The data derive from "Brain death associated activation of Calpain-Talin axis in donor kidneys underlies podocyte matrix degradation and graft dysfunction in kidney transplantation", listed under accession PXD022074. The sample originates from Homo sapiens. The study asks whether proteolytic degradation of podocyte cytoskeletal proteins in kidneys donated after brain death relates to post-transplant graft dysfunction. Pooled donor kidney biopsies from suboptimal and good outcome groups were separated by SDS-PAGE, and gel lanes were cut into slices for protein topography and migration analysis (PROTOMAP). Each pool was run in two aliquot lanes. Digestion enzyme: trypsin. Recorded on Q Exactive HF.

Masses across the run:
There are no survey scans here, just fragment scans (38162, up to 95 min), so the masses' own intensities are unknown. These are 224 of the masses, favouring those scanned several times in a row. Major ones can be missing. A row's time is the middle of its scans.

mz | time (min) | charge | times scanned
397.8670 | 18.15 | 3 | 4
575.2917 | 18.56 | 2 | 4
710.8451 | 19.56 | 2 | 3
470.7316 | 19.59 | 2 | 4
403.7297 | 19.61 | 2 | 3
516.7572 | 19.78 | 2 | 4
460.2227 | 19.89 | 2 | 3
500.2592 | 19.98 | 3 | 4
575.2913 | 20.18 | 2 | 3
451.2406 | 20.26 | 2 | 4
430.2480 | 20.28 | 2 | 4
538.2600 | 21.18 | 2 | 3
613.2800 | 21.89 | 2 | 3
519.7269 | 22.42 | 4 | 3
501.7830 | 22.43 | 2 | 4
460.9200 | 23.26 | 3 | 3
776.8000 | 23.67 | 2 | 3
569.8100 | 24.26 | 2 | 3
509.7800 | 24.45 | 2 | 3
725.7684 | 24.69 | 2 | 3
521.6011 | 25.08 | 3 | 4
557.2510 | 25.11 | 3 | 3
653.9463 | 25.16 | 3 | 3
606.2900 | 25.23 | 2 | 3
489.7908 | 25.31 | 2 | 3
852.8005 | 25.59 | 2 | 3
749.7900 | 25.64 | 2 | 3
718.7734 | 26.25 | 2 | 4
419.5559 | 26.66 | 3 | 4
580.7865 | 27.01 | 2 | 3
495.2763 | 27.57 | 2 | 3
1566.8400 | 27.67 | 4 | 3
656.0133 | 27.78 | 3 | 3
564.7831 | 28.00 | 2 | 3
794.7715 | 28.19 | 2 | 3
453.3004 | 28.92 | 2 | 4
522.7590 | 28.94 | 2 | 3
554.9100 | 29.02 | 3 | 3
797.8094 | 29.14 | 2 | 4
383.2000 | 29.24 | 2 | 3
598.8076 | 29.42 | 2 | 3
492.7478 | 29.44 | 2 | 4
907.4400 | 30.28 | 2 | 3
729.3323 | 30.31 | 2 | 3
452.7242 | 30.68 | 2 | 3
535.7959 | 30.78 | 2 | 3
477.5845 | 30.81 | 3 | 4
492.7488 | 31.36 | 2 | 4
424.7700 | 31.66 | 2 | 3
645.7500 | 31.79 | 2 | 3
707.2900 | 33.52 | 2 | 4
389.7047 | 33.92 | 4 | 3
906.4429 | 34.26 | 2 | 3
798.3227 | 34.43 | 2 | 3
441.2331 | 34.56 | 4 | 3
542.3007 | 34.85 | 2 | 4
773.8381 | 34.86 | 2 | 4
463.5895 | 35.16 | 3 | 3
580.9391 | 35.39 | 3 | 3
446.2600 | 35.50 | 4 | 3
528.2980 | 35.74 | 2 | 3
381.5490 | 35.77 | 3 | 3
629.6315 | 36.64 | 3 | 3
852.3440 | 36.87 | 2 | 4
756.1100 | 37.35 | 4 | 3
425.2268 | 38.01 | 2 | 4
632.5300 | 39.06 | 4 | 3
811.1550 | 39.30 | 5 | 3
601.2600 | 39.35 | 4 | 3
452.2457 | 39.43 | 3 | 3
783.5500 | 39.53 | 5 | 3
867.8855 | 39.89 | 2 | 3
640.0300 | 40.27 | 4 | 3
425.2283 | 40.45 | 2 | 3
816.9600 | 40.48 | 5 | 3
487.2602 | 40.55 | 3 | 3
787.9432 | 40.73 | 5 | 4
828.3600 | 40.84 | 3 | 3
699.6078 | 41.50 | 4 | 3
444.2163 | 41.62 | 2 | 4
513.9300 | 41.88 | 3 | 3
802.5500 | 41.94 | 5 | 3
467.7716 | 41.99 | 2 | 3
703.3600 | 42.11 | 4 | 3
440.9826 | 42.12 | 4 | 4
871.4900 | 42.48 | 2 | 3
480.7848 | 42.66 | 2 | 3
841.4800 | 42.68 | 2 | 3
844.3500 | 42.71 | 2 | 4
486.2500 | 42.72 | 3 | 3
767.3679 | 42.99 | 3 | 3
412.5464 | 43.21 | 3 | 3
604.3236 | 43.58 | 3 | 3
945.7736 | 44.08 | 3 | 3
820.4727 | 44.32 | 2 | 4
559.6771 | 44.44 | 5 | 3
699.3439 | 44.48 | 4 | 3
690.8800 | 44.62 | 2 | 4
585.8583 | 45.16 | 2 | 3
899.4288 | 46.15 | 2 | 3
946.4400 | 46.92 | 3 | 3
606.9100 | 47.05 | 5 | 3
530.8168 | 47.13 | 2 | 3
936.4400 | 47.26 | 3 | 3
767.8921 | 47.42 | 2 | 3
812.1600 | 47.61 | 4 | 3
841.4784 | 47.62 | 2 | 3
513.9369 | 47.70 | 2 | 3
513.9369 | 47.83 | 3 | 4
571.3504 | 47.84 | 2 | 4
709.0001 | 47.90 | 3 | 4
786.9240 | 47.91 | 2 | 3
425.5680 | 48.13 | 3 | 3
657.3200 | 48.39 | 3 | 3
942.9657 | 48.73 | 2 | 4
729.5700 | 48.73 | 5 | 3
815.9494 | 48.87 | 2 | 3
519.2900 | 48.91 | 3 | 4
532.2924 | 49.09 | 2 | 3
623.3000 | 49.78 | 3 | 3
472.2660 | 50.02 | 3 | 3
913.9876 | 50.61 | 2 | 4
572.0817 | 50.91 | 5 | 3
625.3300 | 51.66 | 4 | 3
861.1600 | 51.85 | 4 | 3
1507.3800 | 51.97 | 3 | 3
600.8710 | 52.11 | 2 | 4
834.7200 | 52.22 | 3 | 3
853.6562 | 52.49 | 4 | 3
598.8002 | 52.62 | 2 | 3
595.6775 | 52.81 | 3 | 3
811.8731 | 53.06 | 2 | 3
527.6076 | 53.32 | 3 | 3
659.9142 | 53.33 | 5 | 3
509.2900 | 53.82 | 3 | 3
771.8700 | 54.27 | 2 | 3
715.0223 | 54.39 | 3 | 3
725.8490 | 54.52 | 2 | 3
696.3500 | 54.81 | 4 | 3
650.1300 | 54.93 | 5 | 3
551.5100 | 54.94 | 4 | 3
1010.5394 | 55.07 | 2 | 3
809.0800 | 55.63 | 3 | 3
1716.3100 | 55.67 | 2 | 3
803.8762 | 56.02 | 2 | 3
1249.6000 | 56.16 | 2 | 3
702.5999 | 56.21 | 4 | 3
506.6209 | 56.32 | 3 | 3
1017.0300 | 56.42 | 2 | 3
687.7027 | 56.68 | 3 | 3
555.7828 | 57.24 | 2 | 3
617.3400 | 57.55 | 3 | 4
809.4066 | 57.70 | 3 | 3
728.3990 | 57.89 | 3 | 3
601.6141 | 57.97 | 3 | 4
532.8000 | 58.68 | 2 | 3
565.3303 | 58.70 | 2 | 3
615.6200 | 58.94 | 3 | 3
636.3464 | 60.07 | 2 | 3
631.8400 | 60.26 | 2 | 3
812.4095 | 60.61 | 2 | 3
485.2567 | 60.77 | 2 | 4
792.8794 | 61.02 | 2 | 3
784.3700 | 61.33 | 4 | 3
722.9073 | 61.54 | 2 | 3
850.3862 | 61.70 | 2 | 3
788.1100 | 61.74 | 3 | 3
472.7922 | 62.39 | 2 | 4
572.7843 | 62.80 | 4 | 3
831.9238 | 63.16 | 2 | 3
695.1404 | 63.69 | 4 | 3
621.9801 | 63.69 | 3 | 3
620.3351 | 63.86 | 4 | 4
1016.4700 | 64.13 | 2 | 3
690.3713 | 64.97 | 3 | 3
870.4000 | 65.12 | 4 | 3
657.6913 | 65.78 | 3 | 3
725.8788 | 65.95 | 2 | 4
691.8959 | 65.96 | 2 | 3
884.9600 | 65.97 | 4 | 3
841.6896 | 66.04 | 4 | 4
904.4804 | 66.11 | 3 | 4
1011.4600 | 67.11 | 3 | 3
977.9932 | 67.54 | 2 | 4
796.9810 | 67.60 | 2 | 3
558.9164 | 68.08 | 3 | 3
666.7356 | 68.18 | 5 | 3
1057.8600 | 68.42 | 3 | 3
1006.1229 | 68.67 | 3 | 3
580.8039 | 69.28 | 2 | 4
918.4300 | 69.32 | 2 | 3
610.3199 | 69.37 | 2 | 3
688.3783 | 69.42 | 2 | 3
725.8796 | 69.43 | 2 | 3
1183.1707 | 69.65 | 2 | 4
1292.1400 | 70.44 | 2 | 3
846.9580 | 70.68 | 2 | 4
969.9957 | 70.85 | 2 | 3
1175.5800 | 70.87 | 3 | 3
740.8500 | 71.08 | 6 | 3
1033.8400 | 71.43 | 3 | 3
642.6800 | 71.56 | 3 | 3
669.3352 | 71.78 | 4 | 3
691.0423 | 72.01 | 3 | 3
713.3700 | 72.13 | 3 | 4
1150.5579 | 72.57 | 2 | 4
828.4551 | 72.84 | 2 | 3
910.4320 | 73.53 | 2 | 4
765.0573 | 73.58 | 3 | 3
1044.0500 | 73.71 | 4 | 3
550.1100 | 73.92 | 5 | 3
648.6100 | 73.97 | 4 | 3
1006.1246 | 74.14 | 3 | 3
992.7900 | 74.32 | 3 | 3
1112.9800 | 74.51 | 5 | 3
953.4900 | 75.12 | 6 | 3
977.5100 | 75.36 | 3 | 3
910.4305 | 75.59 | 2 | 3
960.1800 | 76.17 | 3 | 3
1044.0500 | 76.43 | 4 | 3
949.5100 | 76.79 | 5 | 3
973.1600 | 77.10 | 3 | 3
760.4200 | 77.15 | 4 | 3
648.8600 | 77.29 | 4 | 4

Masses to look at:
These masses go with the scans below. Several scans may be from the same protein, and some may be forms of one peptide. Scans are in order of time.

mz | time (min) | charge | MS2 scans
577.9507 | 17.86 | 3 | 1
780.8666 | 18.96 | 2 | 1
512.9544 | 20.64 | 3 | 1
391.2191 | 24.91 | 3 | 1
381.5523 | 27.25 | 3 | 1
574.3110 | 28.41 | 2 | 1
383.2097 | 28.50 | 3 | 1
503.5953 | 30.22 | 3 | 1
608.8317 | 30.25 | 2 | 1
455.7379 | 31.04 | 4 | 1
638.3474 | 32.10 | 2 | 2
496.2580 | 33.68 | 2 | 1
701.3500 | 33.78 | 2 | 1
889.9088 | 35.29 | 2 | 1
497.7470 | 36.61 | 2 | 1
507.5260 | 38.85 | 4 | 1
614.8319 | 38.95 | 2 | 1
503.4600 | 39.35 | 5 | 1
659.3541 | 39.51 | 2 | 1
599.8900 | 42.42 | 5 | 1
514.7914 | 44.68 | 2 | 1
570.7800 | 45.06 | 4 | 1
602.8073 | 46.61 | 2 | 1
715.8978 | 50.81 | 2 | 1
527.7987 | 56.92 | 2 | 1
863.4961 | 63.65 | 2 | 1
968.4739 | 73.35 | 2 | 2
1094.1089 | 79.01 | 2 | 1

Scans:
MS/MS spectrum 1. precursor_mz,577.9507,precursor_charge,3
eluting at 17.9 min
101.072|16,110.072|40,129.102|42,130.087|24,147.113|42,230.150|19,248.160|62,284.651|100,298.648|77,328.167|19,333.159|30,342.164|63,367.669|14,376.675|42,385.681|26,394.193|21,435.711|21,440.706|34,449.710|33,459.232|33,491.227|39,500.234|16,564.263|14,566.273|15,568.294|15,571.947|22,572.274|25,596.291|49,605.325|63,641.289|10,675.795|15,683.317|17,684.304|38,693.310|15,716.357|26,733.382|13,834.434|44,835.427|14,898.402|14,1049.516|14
Assignment: GRASSHSSQTQGGGSVTK (prob. 99%)
Protein: Prelamin-A/C (LMNA, P02545)
Annotated peaks:
y1	147.11
y2	248.16
y7	605.33
y8	733.38
y9	834.43
y11	1049.52
b5	459.23
b6	596.29
b6++	298.65
b7	683.32
b7++	342.16
b8++	385.68
b9	898.40
b9++	449.71
b10++	500.23
b11++	564.26
b15++	693.31
y1-H2O	129.10
y1-NH3	130.09
y2-H2O	230.15
y8-NH3	716.36
b7-H2O++	333.16
b8-H2O++	376.68
b9-H2O++	440.71
b10-H2O++	491.23
b15-H2O++	684.30
a6	568.29
precursor-H2O+++	571.95
precursor-NH3+++	572.27
Q immonium	101.07
H immonium	110.07

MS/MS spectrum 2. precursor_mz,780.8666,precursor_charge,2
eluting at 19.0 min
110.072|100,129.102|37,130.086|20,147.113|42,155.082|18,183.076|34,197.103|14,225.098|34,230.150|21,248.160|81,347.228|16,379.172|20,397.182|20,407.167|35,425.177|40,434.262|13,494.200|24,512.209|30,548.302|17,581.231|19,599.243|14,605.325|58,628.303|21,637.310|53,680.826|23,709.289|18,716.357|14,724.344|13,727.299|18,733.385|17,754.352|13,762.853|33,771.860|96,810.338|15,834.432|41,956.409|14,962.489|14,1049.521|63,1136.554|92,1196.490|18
Relative to scan 1, this peptide measures about 171.11 Da lighter. Recurring here: that scan's y1, y2, y7, y8, y9 and y11. Shifted by that mass: scan 1's b6 to 425.18 (b4 here), b7 to 512.21 (b5 here), b9 to 727.30 (b7 here).
Assignment: (+42.01)-ASSHSSQTQGGGSVTK (prob. 90%)
Protein: Prelamin-A/C (LMNA, P02545)
Annotated peaks:
y1	147.11
y2	248.16
y3	347.23
y4	434.26
y6	548.30
y7	605.33
y8	733.39
y9	834.43
y10	962.49
y11	1049.52
y12	1136.55
y13++	637.31
y14++	680.83
y15++	724.34
b4	425.18
b5	512.21
b6	599.24
b7	727.30
b9	956.41
y1-H2O	129.10
y1-NH3	130.09
y2-H2O	230.15
y8-NH3	716.36
y13-H2O++	628.30
b2-H2O	183.08
b4-H2O	407.17
b5-H2O	494.20
b6-H2O	581.23
b7-H2O	709.29
b8-H2O	810.34
b13-H2O	1196.49
a4	397.18
precursor-H2O++	771.86
int SH-CO	197.10
int SH	225.10
H immonium	110.07

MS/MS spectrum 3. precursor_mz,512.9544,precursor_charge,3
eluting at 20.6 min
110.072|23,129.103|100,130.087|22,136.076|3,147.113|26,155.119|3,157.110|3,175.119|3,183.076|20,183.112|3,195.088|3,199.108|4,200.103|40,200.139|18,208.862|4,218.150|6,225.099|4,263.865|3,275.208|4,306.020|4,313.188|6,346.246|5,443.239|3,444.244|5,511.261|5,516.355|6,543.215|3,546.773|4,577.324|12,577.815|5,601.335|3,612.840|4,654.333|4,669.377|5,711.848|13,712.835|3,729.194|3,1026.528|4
Assignment: AQLAKAEDGHAVAKK (prob. 99%)
Protein: Lamin-B2 (LMNB2, Q03252)
Annotated peaks:
y1	147.11
y2	275.21
y3	346.25
y5	516.36
y11++	577.32
y12++	612.84
y13++	669.38
b2	200.10
b3	313.19
b10++	511.26
b11++	546.77
y1-H2O	129.10
y1-NH3	130.09
b2-NH3	183.08
int GH	195.09
int AK	200.14
H immonium	110.07

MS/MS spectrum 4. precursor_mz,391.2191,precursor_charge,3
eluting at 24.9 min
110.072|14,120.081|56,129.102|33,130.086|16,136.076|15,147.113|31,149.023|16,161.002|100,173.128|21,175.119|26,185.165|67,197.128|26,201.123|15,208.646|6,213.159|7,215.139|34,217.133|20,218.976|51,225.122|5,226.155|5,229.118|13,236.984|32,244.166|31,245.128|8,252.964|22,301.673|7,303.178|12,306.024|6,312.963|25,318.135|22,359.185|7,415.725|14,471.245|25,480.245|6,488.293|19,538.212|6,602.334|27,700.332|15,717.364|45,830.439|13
Assignment: LVEIDNGKQR (prob. 99%)
Protein: Prelamin-A/C (LMNA, P02545)
Annotated peaks:
y1	175.12
y2	303.18
y4	488.29
y5	602.33
y5++	301.67
y6	717.36
y6++	359.19
y7	830.44
y7++	415.73
y8++	480.25
b2	213.16
y6-NH3	700.33
y8-H2O++	471.25
a2	185.17

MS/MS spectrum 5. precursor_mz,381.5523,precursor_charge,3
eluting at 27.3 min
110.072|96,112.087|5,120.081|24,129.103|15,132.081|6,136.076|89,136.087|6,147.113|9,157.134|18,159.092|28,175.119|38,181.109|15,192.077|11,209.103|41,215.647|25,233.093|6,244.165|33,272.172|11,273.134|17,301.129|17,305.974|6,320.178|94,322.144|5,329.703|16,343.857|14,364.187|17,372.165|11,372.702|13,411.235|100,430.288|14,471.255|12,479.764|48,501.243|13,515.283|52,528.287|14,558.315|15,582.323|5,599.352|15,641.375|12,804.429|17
Assignment: LAHYIDRVR (prob. 99%)
Protein: Lamin-B2 (LMNB2, Q03252)
Annotated peaks:
y1	175.12
y3	430.29
y3++	215.65
y5++	329.70
y6++	411.24
y7++	479.76
y7+++	320.18
y8++	515.28
y8+++	343.86
y4-NH3	528.29
y5-NH3	641.38
y6-NH3	804.43
y7-NH3++	471.26
a2	157.13
int AH-CO	181.11
int AH	209.10
int HY-CO	273.13
int HY	301.13
int AHY	372.17
H immonium	110.07
R-NH3 immonium	112.09
Y immonium	136.08

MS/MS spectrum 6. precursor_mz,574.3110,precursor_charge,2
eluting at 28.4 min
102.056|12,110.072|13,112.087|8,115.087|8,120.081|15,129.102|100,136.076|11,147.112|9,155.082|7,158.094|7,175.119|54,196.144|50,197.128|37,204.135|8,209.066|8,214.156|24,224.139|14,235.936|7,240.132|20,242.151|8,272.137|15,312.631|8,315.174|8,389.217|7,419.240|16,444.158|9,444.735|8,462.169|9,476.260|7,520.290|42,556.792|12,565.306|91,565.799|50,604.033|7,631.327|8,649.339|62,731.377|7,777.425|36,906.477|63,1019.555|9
Assignment: QLEKETLMR (prob. 99%)
Protein: Lamin-B2 (LMNB2, Q03252)
Annotated peaks:
y1	175.12
y3	419.24
y4	520.29
y5	649.34
y6	777.43
y6++	389.22
y7	906.48
y8	1019.56
b2	242.15
y1-NH3	158.09
y5-H2O	631.33
y7-H2O++	444.74
b2-H2O	224.14
a2	214.16
precursor-H2O++	565.31
precursor-NH3++	565.80
E immonium	102.06
R-NH3 immonium	112.09

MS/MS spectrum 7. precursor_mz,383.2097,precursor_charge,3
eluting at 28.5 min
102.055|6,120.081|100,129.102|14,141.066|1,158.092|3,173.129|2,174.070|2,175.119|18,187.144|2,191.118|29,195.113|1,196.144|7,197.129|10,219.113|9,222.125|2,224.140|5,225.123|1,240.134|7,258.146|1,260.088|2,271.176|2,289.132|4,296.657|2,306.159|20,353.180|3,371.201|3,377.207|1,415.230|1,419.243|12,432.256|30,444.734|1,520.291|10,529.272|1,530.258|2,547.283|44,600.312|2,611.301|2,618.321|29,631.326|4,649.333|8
Same neutral mass as scan 6, in a different charge state and at about the same time. Shared peaks include that scan's y1, y3, y4 and y5.
Assignment: QLEKETLMR (prob. 99%)
Protein: Lamin-B2 (LMNB2, Q03252)
Annotated peaks:
y1	175.12
y2	306.16
y3	419.24
y4	520.29
y5	649.33
y1-NH3	158.09
y2-NH3	289.13
y5-H2O	631.33
y7-H2O++	444.73
b2-H2O	224.14
b2-NH3	225.12
b3-H2O	353.18
b5-NH3	611.30
precursor-H2O+++	377.21
E immonium	102.06

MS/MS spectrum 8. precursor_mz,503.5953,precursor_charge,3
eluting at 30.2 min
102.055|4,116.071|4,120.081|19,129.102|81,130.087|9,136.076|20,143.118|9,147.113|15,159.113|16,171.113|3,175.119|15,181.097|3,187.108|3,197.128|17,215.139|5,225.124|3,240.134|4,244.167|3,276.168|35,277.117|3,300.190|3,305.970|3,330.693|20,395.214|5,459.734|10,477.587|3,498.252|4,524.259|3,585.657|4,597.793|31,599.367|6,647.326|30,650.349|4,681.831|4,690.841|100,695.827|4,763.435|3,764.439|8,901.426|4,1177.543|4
Assignment: KSVFEEEVRETR (prob. 99%)
Protein: Lamin-B2 (LMNB2, Q03252)
Annotated peaks:
y1	175.12
y2	276.17
y5++	330.69
y6++	395.21
y7++	459.73
y8++	524.26
y9++	597.79
y10++	647.33
y11++	690.84
y7-NH3	901.43
y9-NH3	1177.54
y11-H2O++	681.83
int SV-CO	159.11
int SV	187.11
int FE	277.12
E immonium	102.06
F immonium	120.08

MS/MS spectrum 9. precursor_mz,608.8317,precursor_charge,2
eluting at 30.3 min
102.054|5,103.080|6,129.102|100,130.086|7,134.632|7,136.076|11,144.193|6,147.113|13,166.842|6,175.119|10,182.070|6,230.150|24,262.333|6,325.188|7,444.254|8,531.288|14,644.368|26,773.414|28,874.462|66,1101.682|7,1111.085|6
Assignment: (+42.01)-ATKTELSPTAR (prob. 99%)
Protein: Sodium-dependent phosphate transport protein 4 (SLC17A3, O00476)
Annotated peaks:
y1	175.12
y5	531.29
y6	644.37
y8	874.46
b4	444.25
b7	773.41
b3-H2O	325.19
int TK	230.15
E immonium	102.05

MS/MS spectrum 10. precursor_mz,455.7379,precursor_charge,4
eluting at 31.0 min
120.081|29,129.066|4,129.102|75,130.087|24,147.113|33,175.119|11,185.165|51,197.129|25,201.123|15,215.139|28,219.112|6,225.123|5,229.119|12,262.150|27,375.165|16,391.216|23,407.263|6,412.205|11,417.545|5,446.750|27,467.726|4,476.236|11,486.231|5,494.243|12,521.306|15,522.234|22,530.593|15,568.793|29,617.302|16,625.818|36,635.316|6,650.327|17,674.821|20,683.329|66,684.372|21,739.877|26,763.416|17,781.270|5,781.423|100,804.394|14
Compared with scan 4, this peptide measures about 648.29 Da heavier. Shared peaks include scan 4's y1. Moved by the same mass, divided by the ion's charge: scan 4's y5++ to 625.82 (y10++ here), y6++ to 683.33 (y11++ here), y7++ to 739.88 (y12++ here), y8++ to 804.39 (y13++ here).
Assignment: LVEIDNGKQREFESR (prob. 99%)
Protein: Prelamin-A/C (LMNA, P02545)
Annotated peaks:
y1	175.12
y2	262.15
y6++	412.21
y7++	476.24
y9++	568.79
y10++	625.82
y10+++	417.55
y11++	683.33
y12++	739.88
y13++	804.39
y7-NH3++	467.73
y10-NH3++	617.30
y11-NH3++	674.82
a2	185.17
int VE-CO	201.12
int VE	229.12
F immonium	120.08
Likely also present: KPYNFLK [z=2] - y1 147.11, y3 407.26, y4 521.31, b5 650.33, y5 684.37, b6 763.42, y6 781.42

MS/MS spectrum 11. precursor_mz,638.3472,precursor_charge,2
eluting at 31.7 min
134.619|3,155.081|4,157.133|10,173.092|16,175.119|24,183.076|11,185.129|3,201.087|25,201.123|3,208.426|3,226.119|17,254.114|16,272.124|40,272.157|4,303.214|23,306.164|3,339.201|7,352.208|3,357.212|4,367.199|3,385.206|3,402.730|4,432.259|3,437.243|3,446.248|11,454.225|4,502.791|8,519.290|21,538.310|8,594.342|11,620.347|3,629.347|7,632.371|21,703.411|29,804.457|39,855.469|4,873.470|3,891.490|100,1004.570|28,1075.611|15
Assignment: EAALSTALSEKR (prob. 99%)
Protein: Prelamin-A/C (LMNA, P02545)
Annotated peaks:
y1	175.12
y2	303.21
y3	432.26
y4	519.29
y5	632.37
y6	703.41
y6++	352.21
y7	804.46
y7++	402.73
y8	891.49
y8++	446.25
y9	1004.57
y9++	502.79
y10	1075.61
y10++	538.31
b2	201.09
b3	272.12
b4	385.21
y8-H2O	873.47
y8-H2O++	437.24
b2-H2O	183.08
b3-H2O	254.11
b4-H2O	367.20
b5-H2O	454.23
a2	173.09
a4	357.21
precursor-H2O++	629.35
int AL-CO	157.13
int AL	185.13
int LS	201.12

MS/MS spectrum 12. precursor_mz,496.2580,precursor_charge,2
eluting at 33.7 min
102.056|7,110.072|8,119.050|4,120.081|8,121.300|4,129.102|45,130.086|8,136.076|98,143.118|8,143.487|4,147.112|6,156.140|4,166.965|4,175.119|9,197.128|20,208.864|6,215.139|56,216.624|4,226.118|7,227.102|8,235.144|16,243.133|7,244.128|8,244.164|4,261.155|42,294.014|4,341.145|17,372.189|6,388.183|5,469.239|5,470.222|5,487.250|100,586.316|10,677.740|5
Assignment: ELYVPENK (prob. 85%); else something else (prob. 15%)
Protein: Bifunctional 3'-phosphoadenosine 5'-phosphosulfate synthase 1 (PAPSS1, O43252)
Annotated peaks:
y1	147.11
y2	261.16
y4	487.25
y4++	244.13
y5	586.32
b2	243.13
y1-H2O	129.10
y1-NH3	130.09
y3-H2O	372.19
y4-H2O	469.24
y4-NH3	470.22
b3-H2O	388.18
a1	102.06
a2	215.14
int VP	197.13
int PE	227.10
int PEN	341.15
Y immonium	136.08

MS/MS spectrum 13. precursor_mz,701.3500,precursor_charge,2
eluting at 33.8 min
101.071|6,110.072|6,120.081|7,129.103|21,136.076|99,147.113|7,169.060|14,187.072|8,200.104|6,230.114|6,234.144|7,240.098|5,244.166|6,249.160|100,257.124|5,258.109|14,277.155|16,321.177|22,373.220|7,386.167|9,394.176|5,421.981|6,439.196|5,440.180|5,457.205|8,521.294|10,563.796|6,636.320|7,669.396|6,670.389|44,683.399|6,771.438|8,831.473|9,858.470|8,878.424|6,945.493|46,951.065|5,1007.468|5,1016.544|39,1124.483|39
Assignment: (+42.01)-SGAQASSTPLSPTR (prob. 75%); else something else (prob. 25%)
Protein: Prelamin-A/C (LMNA, P02545), if the peptide is right
Annotated peaks:
y3	373.22
y6	670.39
y7	771.44
y8	858.47
y9	945.49
y10	1016.54
b2	187.07
b3	258.11
b4	386.17
b5	457.21
y11-H2O++	563.80
b2-H2O	169.06
b3-H2O	240.10
b5-H2O	439.20
b5-NH3	440.18
a3	230.11
int GAQ	257.12
Q immonium	101.07

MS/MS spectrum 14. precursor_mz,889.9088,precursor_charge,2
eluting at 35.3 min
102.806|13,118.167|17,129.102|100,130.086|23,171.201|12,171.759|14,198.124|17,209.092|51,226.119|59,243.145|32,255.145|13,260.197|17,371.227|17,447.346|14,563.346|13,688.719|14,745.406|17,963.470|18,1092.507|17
Assignment: NKSNEDQSMGNWQIK (prob. 90%)
Protein: Prelamin-A/C (LMNA, P02545)
Annotated peaks:
y2	260.20
y6	745.41
y8	963.47
b2	243.15
y1-H2O	129.10
y1-NH3	130.09
y3-NH3	371.23
b2-NH3	226.12

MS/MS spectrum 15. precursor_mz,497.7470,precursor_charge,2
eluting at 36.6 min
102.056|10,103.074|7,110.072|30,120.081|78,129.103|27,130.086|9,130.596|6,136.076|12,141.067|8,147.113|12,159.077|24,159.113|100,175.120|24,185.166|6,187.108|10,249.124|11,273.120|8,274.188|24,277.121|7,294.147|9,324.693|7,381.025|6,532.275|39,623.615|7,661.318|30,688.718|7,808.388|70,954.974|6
Assignment: SVFEEEVR (prob. 99%)
Protein: Lamin-B2 (LMNB2, Q03252)
Annotated peaks:
y1	175.12
y2	274.19
y4	532.28
y5	661.32
y6	808.39
b2	187.11
a2	159.11
int FE-CO	249.12
int FE	277.12
E immonium	102.06
F immonium	120.08

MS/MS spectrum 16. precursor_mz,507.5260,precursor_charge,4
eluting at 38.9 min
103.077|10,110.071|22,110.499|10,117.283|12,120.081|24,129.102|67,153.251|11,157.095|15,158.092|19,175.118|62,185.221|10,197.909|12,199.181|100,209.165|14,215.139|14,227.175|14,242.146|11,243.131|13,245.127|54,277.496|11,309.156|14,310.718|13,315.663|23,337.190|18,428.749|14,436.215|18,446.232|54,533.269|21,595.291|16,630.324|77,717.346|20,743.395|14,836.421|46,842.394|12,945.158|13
Assignment: LLEGEEERLKLSPSPSSR (prob. 90%)
Protein: Lamin-B2 (LMNB2, Q03252) (or a close relative)
Annotated peaks:
y1	175.12
y4	446.23
y5	533.27
y6	630.32
y6++	315.66
y7	717.35
y13++	743.40
y15++	836.42
b2	227.18
y1-NH3	158.09
y2-NH3	245.13
b2-H2O	209.17
a2	199.18
int LE-CO	215.14
int LE	243.13

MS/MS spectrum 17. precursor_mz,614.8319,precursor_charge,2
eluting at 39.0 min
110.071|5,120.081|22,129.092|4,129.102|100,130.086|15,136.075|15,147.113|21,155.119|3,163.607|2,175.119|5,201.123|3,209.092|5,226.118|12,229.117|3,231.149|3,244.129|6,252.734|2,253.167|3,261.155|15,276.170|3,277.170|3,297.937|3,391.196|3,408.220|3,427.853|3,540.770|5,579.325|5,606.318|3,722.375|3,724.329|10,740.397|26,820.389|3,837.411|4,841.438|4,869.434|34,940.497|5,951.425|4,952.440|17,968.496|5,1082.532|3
Assignment: (+42.01)-LRAELDEVNK (prob. 30%); else something else (prob. 70%)
Protein: Lamin-B2 (LMNB2, Q03252), if the peptide is right
Annotated peaks:
y1	147.11
y2	261.16
b6	740.40
b7	869.43
b8	968.50
b9	1082.53
y1-H2O	129.10
y1-NH3	130.09
y2-NH3	244.13
b6-H2O	722.38
a7	841.44
precursor-NH3++	606.32

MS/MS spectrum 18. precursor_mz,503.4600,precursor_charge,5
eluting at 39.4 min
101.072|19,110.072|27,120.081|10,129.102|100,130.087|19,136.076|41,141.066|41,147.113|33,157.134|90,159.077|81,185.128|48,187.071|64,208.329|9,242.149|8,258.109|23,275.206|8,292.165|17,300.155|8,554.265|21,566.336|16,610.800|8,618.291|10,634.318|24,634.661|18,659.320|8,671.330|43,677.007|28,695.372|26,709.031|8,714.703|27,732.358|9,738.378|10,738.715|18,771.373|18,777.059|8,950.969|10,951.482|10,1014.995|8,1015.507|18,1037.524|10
Assignment: LADALQELRAQ(+0.98)HEDQVEQYKK (prob. 30%); else LADALQELRAQHEDQVEQYKK selected as M+1 (prob. 25%); else LADALQ(+0.98)ELRAQHEDQVEQYKK (prob. 20%); else LADALQELRAQHEDQ(+0.98)VEQYKK (prob. 5%); else something else (prob. 20%)
Protein: Prelamin-A/C (LMNA, P02545)
Annotated peaks (best match):
y1	147.11
y2	275.21
y4	566.34
y5	695.37
y8	1037.52
y15++	951.48
y15+++	634.66
y16++	1015.51
y18+++	738.72
y19+++	777.06
b2	185.13
b3	300.16
y1-H2O	129.10
y1-NH3	130.09
a2	157.13
int ADA	258.11
Q immonium	101.07
H immonium	110.07
Y immonium	136.08

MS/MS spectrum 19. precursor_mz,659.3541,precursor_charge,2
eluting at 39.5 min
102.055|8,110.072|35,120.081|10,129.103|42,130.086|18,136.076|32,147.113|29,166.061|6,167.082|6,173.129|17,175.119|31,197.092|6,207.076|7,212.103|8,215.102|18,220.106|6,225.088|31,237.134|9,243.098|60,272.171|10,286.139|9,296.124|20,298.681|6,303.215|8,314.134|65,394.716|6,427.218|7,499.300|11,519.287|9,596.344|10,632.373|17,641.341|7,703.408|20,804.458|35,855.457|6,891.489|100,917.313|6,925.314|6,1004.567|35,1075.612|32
Relative to scan 11, the neutral mass is about 42.01 Da heavier. Shared peaks include scan 11's y2, y4, y5, y6, y7, y8, y9 and y10. Moved by the same mass: scan 11's b2 to 243.10, b3 to 314.13, b4 to 427.22.
Assignment: (+42.01)-EAALSTALSEKR (prob. 70%); else something else (prob. 30%)
Protein: Prelamin-A/C (LMNA, P02545), if the peptide is right
Annotated peaks:
y1	175.12
y2	303.22
y4	519.29
y5	632.37
y6	703.41
y7	804.46
y8	891.49
y9	1004.57
y10	1075.61
b2	243.10
b3	314.13
b4	427.22
b2-H2O	225.09
b3-H2O	296.12
a2	215.10
a3	286.14
E immonium	102.06

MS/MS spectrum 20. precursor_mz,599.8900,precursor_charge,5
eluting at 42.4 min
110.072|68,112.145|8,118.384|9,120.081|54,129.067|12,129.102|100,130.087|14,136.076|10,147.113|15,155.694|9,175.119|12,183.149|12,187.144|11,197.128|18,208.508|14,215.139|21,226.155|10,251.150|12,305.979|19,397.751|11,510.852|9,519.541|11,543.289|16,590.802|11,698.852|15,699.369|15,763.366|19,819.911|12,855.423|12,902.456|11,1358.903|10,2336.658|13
Assignment: QQEYDFKM(+15.99)AQALEELRSQHDEQVR selected as M+1 (prob. 55%); else something else (prob. 45%)
Protein: Lamin-B2 (LMNB2, Q03252), if the peptide is right
Annotated peaks:
y1	175.12
y11++	698.85
y12++	763.37
y13++	819.91
y14++	855.42
H immonium	110.07
F immonium	120.08
Y immonium	136.08

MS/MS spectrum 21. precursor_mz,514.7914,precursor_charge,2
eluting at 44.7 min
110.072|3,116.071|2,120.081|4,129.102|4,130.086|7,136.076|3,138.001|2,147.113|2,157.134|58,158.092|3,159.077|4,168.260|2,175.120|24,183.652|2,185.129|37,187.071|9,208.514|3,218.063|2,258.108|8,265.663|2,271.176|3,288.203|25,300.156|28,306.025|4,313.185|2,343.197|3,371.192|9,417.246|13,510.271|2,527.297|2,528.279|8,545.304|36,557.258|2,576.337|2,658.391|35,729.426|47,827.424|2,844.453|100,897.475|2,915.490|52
Assignment: LADALQELR (prob. 99%)
Protein: Prelamin-A/C (LMNA, P02545)
Annotated peaks:
y1	175.12
y2	288.20
y3	417.25
y4	545.30
y5	658.39
y6	729.43
y7	844.45
y8	915.49
b2	185.13
b3	300.16
b4	371.19
y1-NH3	158.09
y2-NH3	271.18
y4-H2O	527.30
y4-NH3	528.28
y7-NH3	827.42
y8-H2O	897.48
a2	157.13
a4	343.20
int AD-CO	159.08
int AD	187.07
int QE	258.11
int ALQ	313.19

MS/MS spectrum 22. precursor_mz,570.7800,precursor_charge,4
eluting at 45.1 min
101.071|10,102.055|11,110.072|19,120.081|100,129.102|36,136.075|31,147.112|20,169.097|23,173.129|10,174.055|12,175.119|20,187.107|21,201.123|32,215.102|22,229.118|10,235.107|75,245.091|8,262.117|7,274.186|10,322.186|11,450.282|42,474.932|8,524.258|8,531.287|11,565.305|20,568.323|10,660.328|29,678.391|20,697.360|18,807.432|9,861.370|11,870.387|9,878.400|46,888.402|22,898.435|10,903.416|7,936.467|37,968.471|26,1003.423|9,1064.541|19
Assignment: VDLEN(+0.98)RC(+57.02)QSLQEELDFRK (prob. 40%); else VDLENRC(+57.02)QSLQEELDFRK selected as M+1 (prob. 35%); else VDLENRC(+57.02)Q(+0.98)SLQEELDFRK (prob. 10%)
Protein: Lamin-B2 (LMNB2, Q03252)
Annotated peaks (best match):
y1	147.11
y3	450.28
y4	565.31
y5	678.39
y6	807.43
y7	936.47
y8	1064.54
b2	215.10
y1-H2O	129.10
y8-NH3++	524.26
a2	187.11
int SL-CO	173.13
int SL	201.12
int DL	229.12
Q immonium	101.07
E immonium	102.06
F immonium	120.08

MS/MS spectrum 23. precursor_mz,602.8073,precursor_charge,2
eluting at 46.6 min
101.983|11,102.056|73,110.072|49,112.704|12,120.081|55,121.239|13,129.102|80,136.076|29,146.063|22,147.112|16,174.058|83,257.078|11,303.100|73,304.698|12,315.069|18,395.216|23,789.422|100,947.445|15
Assignment: (+42.01)-MEIPGSLC(+57.02)KK (prob. 85%); else something else (prob. 15%)
Protein: Bifunctional 3'-phosphoadenosine 5'-phosphosulfate synthase 1 (PAPSS1, O43252)
Annotated peaks:
y1	147.11
y7	789.42
y7++	395.22
b1	174.06
b2	303.10
y1-H2O	129.10
a1	146.06
E immonium	102.06

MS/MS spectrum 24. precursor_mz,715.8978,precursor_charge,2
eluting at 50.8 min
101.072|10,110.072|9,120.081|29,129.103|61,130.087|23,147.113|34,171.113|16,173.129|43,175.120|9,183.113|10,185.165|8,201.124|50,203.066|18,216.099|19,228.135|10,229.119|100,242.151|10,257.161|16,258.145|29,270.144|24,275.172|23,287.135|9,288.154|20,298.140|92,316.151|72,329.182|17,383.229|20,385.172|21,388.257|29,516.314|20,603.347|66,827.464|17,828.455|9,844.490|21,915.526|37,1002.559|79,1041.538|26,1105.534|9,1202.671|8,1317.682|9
Assignment: IDSLSAQLSQLQK (prob. 99%)
Protein: Prelamin-A/C (LMNA, P02545)
Annotated peaks:
y1	147.11
y2	275.17
y3	388.26
y4	516.31
y5	603.35
y7	844.49
y8	915.53
y9	1002.56
y11	1202.67
b2	229.12
b3	316.15
b8	828.46
y1-H2O	129.10
y1-NH3	130.09
y2-H2O	257.16
y2-NH3	258.15
y7-NH3	827.46
b3-H2O	298.14
a2	201.12
a3	288.15
int DS	203.07
int SQ	216.10
int QL	242.15
int SAQ	287.14
int QLS	329.18
Q immonium	101.07

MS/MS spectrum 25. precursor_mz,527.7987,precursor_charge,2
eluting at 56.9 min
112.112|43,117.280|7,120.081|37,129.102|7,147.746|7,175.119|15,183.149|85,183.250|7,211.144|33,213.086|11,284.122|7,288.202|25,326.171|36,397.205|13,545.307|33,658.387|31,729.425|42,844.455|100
Relative to scan 21, this peptide measures about 26.01 Da heavier. The peaks in common include that scan's y1, y2, y4, y5, y6 and y7. Shifted by that mass: that scan's b2 to 211.14, b3 to 326.17, b4 to 397.21.
Assignment: (+26.02)-LADALQELR (prob. 90%)
Protein: Prelamin-A/C (LMNA, P02545)
Annotated peaks:
y1	175.12
y2	288.20
y4	545.31
y5	658.39
y6	729.43
y7	844.46
b2	211.14
b3	326.17
b4	397.21
a1	112.11
a2	183.15

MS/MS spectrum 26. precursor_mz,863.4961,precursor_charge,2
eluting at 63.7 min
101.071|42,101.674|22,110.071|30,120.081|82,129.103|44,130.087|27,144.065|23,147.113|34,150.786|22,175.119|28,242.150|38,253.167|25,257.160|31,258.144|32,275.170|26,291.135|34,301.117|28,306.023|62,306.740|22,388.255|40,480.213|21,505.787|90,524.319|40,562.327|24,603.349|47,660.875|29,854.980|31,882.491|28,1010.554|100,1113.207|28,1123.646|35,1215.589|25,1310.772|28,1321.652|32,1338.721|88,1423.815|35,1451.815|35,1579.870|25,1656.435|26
Assignment: unassigned

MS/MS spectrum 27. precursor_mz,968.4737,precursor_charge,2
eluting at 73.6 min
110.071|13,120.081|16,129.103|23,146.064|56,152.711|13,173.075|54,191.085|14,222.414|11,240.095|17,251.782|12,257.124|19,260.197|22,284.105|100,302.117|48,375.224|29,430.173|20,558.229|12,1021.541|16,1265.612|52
Assignment: (+42.01)-MQQQLDEYQELLDIK (prob. 85%); else something else (prob. 15%)
Protein: Prelamin-A/C (LMNA, P02545)
Annotated peaks:
y2	260.20
y3	375.22
y8	1021.54
y10	1265.61
b2	302.12
b3	430.17
b4	558.23
y1-H2O	129.10
b2-H2O	284.11
a1	146.06
int QQ	257.12

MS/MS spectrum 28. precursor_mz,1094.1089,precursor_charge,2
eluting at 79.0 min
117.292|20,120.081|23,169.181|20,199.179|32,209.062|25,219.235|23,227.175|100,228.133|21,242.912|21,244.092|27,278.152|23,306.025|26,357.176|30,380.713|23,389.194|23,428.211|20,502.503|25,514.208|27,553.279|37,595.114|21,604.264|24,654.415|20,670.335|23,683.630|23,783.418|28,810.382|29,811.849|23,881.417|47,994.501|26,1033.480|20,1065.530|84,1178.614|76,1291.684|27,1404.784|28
Assignment: LILNEAELLLALAQEFQMK (prob. 99%)
Protein: Protein O-linked-mannose beta-1,4-N-acetylglucosaminyltransferase 2 (POMGNT2, Q8NAT1)
Annotated peaks:
y2	278.15
y4	553.28
y6	810.38
y7	881.42
y8	994.50
y9	1065.53
y10	1178.61
y12	1404.78
b2	227.18
b7	783.42
a2	199.18
int LN	228.13
int NE	244.09
int LNE	357.18
int LNEA	428.21
F immonium	120.08

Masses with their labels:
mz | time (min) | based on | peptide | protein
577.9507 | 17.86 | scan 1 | GRASSHSSQTQGGGSVTK | LMNA
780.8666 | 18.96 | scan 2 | (+42.01)-ASSHSSQTQGGGSVTK | LMNA
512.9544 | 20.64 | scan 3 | AQLAKAEDGHAVAKK | LMNB2
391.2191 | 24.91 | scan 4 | LVEIDNGKQR | LMNA
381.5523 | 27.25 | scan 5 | LAHYIDRVR | LMNB2
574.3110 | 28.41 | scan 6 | QLEKETLMR | LMNB2
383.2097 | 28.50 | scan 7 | QLEKETLMR | LMNB2
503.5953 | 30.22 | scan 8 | KSVFEEEVRETR | LMNB2
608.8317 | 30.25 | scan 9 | (+42.01)-ATKTELSPTAR | SLC17A3
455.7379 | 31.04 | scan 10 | LVEIDNGKQREFESR | LMNA
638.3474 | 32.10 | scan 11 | EAALSTALSEKR | LMNA
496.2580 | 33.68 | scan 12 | ELYVPENK | PAPSS1
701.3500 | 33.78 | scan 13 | (+42.01)-SGAQASSTPLSPTR (uncertain) | LMNA, if the peptide is right
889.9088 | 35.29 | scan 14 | NKSNEDQSMGNWQIK | LMNA
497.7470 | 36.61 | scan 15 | SVFEEEVR | LMNB2
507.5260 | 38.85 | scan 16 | LLEGEEERLKLSPSPSSR | LMNB2 (or a close relative)
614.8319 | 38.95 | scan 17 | (+42.01)-LRAELDEVNK (only a guess) | LMNB2, if the peptide is right
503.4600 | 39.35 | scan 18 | LADALQELRAQ(+0.98)HEDQVEQYKK (modification uncertain) | LMNA
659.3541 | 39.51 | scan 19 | (+42.01)-EAALSTALSEKR (uncertain) | LMNA, if the peptide is right
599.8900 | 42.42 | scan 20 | QQEYDFKM(+15.99)AQALEELRSQHDEQVR selected as M+1 (uncertain) | LMNB2, if the peptide is right
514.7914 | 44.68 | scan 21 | LADALQELR | LMNA
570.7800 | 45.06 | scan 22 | VDLEN(+0.98)RC(+57.02)QSLQEELDFRK (uncertain) | LMNB2
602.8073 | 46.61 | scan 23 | (+42.01)-MEIPGSLC(+57.02)KK | PAPSS1
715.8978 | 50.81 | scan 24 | IDSLSAQLSQLQK | LMNA
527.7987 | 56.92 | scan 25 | (+26.02)-LADALQELR | LMNA
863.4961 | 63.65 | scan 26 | unknown | -
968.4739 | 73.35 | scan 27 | (+42.01)-MQQQLDEYQELLDIK | LMNA
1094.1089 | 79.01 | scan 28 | LILNEAELLLALAQEFQMK | POMGNT2

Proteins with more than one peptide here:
- Scans 1, 2, 4, 10, 11, 14, 18, 21, 24, 25 and 27: 10 peptides of Prelamin-A/C (LMNA, P02545). These scans cover residues 145-156, 226-261, 299-311, 352-366, 400-417 and 456-470 of its 664 residues. Scans 13 and 19 may belong here too.
- Scans 3, 5, 6, 7, 8, 15, 16 and 22: 7 peptides of Lamin-B2 (LMNB2, Q03252). These scans cover residues 57-65, 182-234 and 394-411 of its 620 residues. 1 of the peptides could also come from a close relative. Scans 17 and 20 may belong here too.
- Scans 12 and 23: 2 peptides of Bifunctional 3'-phosphoadenosine 5'-phosphosulfate synthase 1 (PAPSS1, O43252). These scans cover residues 1-10 and 236-243 of its 624 residues.